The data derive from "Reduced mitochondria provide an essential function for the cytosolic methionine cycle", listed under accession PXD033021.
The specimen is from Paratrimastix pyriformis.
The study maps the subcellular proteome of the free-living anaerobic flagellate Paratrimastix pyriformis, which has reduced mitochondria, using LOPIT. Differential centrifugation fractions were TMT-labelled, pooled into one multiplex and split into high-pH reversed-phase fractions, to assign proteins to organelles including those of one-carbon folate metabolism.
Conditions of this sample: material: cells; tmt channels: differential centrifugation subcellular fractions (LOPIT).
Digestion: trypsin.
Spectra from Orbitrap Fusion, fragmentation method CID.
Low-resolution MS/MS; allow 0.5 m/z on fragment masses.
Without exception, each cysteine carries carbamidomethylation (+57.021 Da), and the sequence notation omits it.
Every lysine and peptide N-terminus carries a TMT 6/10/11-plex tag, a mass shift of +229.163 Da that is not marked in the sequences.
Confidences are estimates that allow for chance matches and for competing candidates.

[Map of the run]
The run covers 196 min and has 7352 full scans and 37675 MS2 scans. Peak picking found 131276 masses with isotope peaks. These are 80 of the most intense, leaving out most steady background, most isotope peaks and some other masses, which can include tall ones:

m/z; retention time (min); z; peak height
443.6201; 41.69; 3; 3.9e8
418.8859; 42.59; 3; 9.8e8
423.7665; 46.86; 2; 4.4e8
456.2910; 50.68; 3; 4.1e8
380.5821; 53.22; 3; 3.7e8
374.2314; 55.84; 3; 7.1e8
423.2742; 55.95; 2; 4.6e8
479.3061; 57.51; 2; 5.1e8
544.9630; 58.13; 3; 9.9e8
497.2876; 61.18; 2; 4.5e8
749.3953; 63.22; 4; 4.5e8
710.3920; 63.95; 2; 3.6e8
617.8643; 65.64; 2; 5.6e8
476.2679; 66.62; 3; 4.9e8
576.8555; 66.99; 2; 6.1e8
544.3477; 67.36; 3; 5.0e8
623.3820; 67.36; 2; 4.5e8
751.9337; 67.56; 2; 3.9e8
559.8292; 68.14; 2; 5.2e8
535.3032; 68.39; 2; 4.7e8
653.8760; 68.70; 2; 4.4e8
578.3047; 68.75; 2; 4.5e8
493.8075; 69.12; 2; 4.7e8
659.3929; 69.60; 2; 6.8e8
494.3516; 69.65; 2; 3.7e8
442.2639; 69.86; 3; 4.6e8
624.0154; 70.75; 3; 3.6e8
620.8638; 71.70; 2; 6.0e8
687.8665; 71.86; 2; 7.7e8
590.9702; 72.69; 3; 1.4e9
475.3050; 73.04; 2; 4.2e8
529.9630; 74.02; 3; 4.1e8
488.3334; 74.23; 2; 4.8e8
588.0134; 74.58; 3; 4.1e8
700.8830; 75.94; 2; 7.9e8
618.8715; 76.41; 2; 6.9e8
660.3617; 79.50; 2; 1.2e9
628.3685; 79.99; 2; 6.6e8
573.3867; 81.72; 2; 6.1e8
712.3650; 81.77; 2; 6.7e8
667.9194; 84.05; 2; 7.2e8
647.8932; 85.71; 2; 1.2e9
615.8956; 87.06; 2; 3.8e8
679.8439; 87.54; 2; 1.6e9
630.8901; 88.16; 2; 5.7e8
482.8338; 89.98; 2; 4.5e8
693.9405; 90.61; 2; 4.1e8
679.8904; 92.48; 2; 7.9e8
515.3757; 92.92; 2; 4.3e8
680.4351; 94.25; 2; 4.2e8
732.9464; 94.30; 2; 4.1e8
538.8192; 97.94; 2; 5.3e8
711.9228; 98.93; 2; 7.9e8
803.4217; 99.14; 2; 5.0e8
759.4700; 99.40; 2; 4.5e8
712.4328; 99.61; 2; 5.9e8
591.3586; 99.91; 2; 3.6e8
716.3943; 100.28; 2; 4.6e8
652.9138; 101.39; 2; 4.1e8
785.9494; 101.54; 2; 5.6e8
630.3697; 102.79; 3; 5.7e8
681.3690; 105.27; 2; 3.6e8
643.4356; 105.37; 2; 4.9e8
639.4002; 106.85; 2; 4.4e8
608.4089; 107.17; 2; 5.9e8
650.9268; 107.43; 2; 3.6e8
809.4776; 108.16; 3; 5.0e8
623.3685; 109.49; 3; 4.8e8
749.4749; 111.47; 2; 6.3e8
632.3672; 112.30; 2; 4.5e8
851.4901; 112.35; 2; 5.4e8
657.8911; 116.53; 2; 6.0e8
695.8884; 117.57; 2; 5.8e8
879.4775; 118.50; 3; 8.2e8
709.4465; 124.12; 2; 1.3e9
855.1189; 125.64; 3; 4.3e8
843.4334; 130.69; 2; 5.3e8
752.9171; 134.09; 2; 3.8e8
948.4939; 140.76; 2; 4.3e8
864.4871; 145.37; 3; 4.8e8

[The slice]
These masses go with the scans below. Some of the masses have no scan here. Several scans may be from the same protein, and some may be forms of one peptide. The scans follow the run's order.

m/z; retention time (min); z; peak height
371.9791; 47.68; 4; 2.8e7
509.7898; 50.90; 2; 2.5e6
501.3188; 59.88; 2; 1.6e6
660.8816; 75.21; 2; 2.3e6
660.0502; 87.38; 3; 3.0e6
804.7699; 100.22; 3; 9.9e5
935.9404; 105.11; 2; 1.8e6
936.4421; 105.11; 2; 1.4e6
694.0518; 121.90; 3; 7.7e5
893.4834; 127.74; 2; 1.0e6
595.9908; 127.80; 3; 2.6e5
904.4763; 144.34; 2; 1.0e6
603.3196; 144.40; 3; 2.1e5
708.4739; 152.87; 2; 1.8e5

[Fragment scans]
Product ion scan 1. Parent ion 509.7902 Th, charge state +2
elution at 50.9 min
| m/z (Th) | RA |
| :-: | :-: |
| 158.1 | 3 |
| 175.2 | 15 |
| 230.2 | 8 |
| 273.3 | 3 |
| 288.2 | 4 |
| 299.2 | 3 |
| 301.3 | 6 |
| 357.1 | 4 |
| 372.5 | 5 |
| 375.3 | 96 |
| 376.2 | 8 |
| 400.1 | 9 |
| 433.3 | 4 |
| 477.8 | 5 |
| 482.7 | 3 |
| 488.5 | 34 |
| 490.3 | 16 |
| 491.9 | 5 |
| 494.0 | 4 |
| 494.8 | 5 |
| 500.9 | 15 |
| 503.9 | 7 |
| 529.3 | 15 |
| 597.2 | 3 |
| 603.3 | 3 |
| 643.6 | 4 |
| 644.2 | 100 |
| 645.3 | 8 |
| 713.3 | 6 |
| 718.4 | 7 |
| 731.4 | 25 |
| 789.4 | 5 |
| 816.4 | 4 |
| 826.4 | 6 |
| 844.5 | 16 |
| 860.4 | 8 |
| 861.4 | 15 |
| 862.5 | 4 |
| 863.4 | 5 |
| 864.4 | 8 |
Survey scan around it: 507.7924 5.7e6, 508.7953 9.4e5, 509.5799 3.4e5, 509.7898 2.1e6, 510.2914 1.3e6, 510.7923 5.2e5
Interpretation: AVEDSIR
Estimated confidence: 99%
Protein: Cilia- and flagella-associated protein 58 (PAPYR_8556, A0ABQ8UAD3)
Labelled peaks:
y1-NH3: 158.1
y1: 175.2
a1: 273.3
y2: 288.2
b1: 301.3
y3: 375.3
y3 13C: 376.2
b2: 400.1
y4: 490.3
prec-H2O(2+): 500.9
b3: 529.3
b4: 644.2
b4 13C: 645.3
b5-H2O: 713.3
y6: 718.4
b5: 731.4
b6-H2O: 826.4
b6: 844.5

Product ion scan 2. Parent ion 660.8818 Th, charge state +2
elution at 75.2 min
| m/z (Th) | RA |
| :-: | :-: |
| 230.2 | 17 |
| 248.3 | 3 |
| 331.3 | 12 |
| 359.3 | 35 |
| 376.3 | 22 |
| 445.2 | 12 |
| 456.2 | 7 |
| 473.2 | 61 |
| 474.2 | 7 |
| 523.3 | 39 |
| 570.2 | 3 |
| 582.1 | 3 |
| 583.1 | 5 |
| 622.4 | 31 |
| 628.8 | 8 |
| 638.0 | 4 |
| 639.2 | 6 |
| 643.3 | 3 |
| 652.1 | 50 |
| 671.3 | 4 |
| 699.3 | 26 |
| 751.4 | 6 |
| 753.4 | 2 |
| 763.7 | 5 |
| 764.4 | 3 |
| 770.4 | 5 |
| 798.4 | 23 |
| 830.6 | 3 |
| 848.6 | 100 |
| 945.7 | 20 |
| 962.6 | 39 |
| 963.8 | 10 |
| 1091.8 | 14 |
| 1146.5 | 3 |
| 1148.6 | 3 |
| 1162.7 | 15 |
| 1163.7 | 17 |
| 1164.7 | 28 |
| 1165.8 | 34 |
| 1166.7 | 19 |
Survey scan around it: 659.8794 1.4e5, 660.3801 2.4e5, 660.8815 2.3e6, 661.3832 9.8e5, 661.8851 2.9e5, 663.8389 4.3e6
Interpretation: ENPEVFK
Estimated confidence: 99%
Protein: Brefeldin A-inhibited guanine nucleotide-exchange protein 2 (PAPYR_459, A0ABQ8UZJ6)
Labelled peaks:
a1: 331.3
b1: 359.3
y1: 376.3
a2: 445.2
b2-NH3: 456.2
b2: 473.2
b2 13C: 474.2
y2: 523.3
b3: 570.2
y3: 622.4
prec-H2O(2+): 652.1
a4: 671.3
b4: 699.3
y4: 751.4
a5: 770.4
b5: 798.4
y5-H2O: 830.6
y5: 848.6
b6 or y6-NH3: 945.7
y6: 962.6
y6 13C: 963.8

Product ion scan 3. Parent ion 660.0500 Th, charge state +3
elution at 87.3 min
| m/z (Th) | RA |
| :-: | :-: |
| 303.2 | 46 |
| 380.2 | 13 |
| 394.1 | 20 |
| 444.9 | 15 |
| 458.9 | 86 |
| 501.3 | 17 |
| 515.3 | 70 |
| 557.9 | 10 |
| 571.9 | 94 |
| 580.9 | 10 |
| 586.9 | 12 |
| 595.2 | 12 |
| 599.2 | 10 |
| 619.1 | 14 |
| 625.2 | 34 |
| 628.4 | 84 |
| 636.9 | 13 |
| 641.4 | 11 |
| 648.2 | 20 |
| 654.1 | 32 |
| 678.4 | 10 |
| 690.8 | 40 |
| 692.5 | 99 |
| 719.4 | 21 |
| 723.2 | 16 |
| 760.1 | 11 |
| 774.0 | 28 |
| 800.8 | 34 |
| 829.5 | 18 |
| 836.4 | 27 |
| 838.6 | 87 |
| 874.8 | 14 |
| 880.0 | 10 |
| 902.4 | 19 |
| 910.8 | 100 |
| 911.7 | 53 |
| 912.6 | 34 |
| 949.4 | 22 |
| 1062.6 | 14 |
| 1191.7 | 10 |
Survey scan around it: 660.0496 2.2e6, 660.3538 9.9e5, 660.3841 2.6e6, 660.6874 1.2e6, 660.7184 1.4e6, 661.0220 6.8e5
Interpretation: AKEEIILQYEQR
Estimated confidence: 99%
Protein: Cilia- and flagella-associated protein 58 (PAPYR_8556, A0ABQ8UAD3)
Labelled peaks:
y2: 303.2
b3(2+): 394.1
b4(2+): 458.9
b5(2+): 515.3
b6(2+): 571.9
y4: 595.2
b7(2+): 628.4
b2-NH3: 641.4
prec-H2O(3+): 654.1
b8(2+): 692.5
y5: 723.2
b9(2+): 774.0
b10-H2O(2+): 829.5
y6: 836.4
b10(2+): 838.6
b11(2+): 902.4
y7: 949.4
y8: 1062.6
y9: 1191.7

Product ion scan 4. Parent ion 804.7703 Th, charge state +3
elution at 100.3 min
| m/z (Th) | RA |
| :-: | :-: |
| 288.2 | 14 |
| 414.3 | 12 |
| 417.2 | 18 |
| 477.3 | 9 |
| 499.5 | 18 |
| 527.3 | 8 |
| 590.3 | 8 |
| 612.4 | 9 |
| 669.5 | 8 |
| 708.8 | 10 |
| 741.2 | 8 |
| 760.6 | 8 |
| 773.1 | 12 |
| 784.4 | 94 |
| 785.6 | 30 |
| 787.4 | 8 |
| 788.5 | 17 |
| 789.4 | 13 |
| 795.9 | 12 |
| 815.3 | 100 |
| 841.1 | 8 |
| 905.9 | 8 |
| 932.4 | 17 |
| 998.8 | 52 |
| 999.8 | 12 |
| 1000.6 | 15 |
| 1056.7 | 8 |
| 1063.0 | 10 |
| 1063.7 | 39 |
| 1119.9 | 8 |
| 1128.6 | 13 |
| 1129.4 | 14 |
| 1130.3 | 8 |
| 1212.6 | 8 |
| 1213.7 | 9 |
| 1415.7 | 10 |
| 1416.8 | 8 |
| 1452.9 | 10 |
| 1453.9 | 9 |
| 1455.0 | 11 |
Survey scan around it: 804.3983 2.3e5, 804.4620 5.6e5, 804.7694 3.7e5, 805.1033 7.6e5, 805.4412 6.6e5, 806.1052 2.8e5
Interpretation: AILAADGRPEQESLTVDELR
Estimated confidence: 99%
Protein: EamA family transporter (PAPYR_3150, A0ABQ8US32)
Labelled peaks:
y2: 288.2
b2: 414.3
y3: 417.2
b8(2+) or a3: 499.5
b3: 527.3
b10(2+): 612.4
b5: 669.5
y12(2+): 708.8
b12(2+): 741.2
b6 or b13(2+): 784.4
y14(2+): 815.3
b14(2+): 841.1
y8: 932.4
b17(2+): 998.8
y19(2+): 1056.7
b18(2+): 1063.0
b19(2+): 1119.9
y12: 1415.7
y12 13C: 1416.8

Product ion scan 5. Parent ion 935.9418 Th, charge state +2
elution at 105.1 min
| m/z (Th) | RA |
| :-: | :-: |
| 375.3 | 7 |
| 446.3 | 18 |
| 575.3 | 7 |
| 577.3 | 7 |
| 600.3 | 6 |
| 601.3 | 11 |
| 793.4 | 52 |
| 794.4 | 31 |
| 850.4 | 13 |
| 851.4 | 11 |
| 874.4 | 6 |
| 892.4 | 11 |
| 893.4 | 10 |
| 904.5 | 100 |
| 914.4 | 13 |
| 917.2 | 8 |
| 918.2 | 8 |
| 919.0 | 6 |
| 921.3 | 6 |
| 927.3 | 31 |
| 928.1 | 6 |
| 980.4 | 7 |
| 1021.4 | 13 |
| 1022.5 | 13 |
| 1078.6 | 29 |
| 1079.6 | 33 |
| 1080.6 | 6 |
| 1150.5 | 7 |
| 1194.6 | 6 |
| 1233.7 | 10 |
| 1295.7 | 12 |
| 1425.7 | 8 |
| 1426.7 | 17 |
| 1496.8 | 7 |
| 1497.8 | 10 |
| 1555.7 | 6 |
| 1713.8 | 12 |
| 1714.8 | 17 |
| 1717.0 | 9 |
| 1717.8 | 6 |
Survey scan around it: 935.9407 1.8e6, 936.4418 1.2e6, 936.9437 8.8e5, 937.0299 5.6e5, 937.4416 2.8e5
Interpretation: SEMTDVEQSMESLR
Estimated confidence: 90%
Protein: Cilia- and flagella-associated protein 58 (PAPYR_8556, A0ABQ8UAD3)
Labelled peaks:
y3: 375.3
b2: 446.3
b3: 577.3
b5: 793.4
b5 13C: 794.4
y7: 850.4
b6-H2O: 874.4
b6: 892.4
prec-H2O(2+): 927.3
b7: 1021.4
y9: 1078.6
y12: 1425.7
b11: 1496.8
a12: 1555.7

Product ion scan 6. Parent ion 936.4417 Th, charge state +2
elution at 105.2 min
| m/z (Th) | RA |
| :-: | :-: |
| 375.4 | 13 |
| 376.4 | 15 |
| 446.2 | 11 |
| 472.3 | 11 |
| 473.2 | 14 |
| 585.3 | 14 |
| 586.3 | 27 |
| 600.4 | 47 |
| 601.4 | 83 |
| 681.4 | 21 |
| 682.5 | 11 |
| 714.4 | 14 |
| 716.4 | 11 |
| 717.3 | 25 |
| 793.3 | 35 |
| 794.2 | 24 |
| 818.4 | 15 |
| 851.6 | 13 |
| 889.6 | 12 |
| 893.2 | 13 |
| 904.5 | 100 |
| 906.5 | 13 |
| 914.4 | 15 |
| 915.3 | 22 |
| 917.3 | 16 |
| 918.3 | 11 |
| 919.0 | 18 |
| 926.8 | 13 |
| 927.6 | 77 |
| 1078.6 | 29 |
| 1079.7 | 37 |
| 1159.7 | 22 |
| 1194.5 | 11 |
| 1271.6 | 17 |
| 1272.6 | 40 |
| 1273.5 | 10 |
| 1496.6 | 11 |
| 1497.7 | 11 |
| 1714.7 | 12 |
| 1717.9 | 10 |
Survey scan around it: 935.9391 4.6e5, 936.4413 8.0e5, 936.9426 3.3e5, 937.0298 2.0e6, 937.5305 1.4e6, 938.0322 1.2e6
Interpretation: SEMTDVEQSMESLR at M+1
Estimated confidence: 25%
Alternative assignments: something else - 75%
Protein: Cilia- and flagella-associated protein 58 (PAPYR_8556, A0ABQ8UAD3), if the peptide is right
Labelled peaks:
y3: 375.4
b2: 446.2
b5: 793.3
prec-H2O(2+): 926.8
y9: 1078.6
b11: 1496.6
b11 13C: 1497.7

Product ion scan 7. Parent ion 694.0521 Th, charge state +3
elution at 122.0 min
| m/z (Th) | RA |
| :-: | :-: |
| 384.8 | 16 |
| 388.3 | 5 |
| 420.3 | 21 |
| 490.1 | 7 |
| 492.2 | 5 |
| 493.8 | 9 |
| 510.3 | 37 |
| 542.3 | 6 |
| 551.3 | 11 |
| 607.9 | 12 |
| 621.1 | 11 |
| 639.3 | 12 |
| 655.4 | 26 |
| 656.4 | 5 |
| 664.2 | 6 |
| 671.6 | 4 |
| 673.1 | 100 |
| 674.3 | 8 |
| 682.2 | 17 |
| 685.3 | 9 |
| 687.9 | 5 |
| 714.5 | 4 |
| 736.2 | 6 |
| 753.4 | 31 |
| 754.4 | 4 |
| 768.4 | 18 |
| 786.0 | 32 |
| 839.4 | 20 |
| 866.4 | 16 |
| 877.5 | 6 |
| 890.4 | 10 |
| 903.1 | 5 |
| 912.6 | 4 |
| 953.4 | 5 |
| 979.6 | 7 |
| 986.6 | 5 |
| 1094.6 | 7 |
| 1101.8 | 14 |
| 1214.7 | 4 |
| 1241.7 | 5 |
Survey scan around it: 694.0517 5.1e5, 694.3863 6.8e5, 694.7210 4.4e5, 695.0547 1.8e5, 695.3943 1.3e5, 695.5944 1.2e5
Interpretation: GTPGLLAFDLINEPHTR
Estimated confidence: 99%
Protein: Glycoside hydrolase family 5 domain-containing protein (PAPYR_4874, A0ABQ8URF9)
Labelled peaks:
b6(2+): 384.8
b2: 388.3
b7(2+): 420.3
y8(2+): 490.1
y4-H2O: 492.2
b8(2+): 493.8
y4: 510.3
b4: 542.3
b9(2+): 551.3
b10(2+): 607.9
y10(2+): 621.1
y5: 639.3
b5: 655.4
b5 13C: 656.4
y6: 753.4
y6 13C: 754.4
b6: 768.4
b13(2+): 786.0
b7: 839.4
y7: 866.4
b15(2+): 903.1
b16(2+): 953.4
y8: 979.6
b8: 986.6
y9: 1094.6
b10: 1214.7
y10: 1241.7

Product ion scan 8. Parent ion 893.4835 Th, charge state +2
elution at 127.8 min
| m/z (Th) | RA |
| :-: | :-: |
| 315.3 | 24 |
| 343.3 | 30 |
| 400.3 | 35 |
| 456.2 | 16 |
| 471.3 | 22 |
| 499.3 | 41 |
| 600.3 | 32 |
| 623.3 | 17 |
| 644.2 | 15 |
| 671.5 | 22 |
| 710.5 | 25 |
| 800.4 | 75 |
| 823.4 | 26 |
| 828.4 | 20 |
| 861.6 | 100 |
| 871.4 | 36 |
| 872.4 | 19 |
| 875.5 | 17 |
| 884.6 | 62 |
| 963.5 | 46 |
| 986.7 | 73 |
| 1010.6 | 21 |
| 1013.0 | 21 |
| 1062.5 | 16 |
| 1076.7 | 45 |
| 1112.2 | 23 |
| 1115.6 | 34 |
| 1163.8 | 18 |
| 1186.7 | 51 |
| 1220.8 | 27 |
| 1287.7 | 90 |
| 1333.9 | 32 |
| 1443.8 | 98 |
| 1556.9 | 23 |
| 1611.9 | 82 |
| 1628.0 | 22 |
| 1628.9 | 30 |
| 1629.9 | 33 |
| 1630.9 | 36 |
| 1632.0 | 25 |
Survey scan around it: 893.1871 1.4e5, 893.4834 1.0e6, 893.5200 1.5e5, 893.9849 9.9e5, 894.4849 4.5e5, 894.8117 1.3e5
Interpretation: LGVTAEYLSGIYDR
Estimated confidence: 99%
Protein: Brefeldin A-inhibited guanine nucleotide-exchange protein 2 (PAPYR_459, A0ABQ8UZJ6)
Labelled peaks:
a1: 315.3
b1: 343.3
b2: 400.3
a3: 471.3
b3: 499.3
b4: 600.3
y5: 623.3
y11(2+): 644.2
b5: 671.5
y6: 710.5
b6: 800.4
y7: 823.4
prec-H2O(2+): 884.6
b7: 963.5
y8: 986.7
b8: 1076.7
y9: 1115.6
b9: 1163.8
y10: 1186.7
b10: 1220.8
y11: 1287.7
b11: 1333.9
y13: 1443.8
b13: 1611.9

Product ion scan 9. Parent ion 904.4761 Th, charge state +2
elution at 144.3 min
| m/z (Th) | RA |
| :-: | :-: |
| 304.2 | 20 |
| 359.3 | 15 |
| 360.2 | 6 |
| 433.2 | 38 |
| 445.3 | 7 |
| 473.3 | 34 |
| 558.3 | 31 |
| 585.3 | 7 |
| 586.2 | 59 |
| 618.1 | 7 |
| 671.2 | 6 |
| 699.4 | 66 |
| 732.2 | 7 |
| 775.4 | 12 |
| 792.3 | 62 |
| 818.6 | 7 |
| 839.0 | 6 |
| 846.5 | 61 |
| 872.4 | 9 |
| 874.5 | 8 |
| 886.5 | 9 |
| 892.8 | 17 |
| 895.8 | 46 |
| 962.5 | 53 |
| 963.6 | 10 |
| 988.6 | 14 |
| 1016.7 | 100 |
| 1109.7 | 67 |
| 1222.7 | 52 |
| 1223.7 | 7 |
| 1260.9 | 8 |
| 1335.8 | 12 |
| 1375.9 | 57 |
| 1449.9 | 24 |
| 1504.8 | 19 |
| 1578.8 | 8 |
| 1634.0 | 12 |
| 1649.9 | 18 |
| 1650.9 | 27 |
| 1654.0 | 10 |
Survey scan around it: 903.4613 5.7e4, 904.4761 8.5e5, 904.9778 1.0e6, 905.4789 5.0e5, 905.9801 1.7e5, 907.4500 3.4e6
Interpretation: ENILFGLPFDEER
Estimated confidence: 99%
Protein: Multidrug resistance-associated protein (PAPYR_4695, A0ABQ8URN4)
Labelled peaks:
y2: 304.2
b1: 359.3
y3: 433.2
a2: 445.3
b2: 473.3
a3: 558.3
b3: 586.2
b4: 699.4
y6-NH3: 775.4
y6: 792.3
a5: 818.6
b5: 846.5
b6-NH3: 886.5
prec-H2O(2+): 895.8
y8: 962.5
y8 13C: 963.6
a7: 988.6
b7: 1016.7
y9: 1109.7
y10: 1222.7
y10 13C: 1223.7
b9: 1260.9
y11: 1335.8
b10: 1375.9
y12: 1449.9
b11: 1504.8
b12: 1634.0

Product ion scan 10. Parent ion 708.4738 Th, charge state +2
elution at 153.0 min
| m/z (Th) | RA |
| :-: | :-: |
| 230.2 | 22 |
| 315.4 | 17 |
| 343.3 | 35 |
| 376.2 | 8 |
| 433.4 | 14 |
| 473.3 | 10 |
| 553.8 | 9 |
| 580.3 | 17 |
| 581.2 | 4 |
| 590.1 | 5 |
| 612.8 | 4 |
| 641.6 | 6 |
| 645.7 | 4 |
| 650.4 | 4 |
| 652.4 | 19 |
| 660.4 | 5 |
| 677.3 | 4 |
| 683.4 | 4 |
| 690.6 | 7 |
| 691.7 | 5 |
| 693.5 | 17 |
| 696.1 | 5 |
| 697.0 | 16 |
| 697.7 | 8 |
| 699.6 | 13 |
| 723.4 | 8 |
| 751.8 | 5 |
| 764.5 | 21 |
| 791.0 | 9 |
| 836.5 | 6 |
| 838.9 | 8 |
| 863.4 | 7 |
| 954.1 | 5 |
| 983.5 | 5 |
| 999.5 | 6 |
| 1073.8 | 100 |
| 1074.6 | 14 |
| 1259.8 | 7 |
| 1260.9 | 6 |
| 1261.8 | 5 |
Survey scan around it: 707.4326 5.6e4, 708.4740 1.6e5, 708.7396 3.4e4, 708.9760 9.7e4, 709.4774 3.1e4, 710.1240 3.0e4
Interpretation: LPLVALFGK
Estimated confidence: 99%
Protein: Brefeldin A-inhibited guanine nucleotide-exchange protein 2 (PAPYR_459, A0ABQ8UZJ6)
Labelled peaks:
a1: 315.4
b1: 343.3
y1: 376.2
y2: 433.4
y3: 580.3
y3 13C: 581.2
b4: 652.4
y4: 693.5
prec-H2O(2+): 699.6
b5: 723.4
y5: 764.5
b6: 836.5
y6: 863.4
b7: 983.5
y8: 1073.8
y8 13C: 1074.6

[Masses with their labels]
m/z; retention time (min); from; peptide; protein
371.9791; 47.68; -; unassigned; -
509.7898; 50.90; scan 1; AVEDSIR; Cilia- and flagella-associated protein 58 (A0ABQ8UAD3)
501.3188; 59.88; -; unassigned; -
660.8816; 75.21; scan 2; ENPEVFK; Brefeldin A-inhibited guanine nucleotide-exchange protein 2 (A0ABQ8UZJ6)
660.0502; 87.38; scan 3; AKEEIILQYEQR; Cilia- and flagella-associated protein 58 (A0ABQ8UAD3)
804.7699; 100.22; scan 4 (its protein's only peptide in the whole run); AILAADGRPEQESLTVDELR; EamA family transporter (A0ABQ8US32) (rests on one peptide)
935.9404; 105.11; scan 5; SEMTDVEQSMESLR; Cilia- and flagella-associated protein 58 (A0ABQ8UAD3)
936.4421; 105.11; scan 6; SEMTDVEQSMESLR at M+1 (only a guess); Cilia- and flagella-associated protein 58 (A0ABQ8UAD3), if the peptide is right
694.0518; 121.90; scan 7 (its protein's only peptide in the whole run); GTPGLLAFDLINEPHTR; Glycoside hydrolase family 5 domain-containing protein (A0ABQ8URF9) (rests on one peptide)
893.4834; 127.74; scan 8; LGVTAEYLSGIYDR; Brefeldin A-inhibited guanine nucleotide-exchange protein 2 (A0ABQ8UZJ6)
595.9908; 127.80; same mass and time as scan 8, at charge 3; LGVTAEYLSGIYDR; Brefeldin A-inhibited guanine nucleotide-exchange protein 2 (A0ABQ8UZJ6)
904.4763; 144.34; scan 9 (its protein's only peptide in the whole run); ENILFGLPFDEER; Multidrug resistance-associated protein (A0ABQ8URN4) (rests on one peptide)
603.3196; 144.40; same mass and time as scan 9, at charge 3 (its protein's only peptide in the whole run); ENILFGLPFDEER; Multidrug resistance-associated protein (A0ABQ8URN4) (rests on one peptide)
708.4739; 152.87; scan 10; LPLVALFGK; Brefeldin A-inhibited guanine nucleotide-exchange protein 2 (A0ABQ8UZJ6)

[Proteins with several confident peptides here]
- Scans 1, 3 and 5: 3 peptides of Cilia- and flagella-associated protein 58 (PAPYR_8556, A0ABQ8UAD3). These scans cover residues 255-266, 376-382 and 417-430 of its 910 residues. Scan 6 may belong here too.
- Scans 2, 8 and 10: 3 peptides of Brefeldin A-inhibited guanine nucleotide-exchange protein 2 (PAPYR_459, A0ABQ8UZJ6). These scans cover residues 835-841, 881-894 and 2208-2216 of its 3062 residues.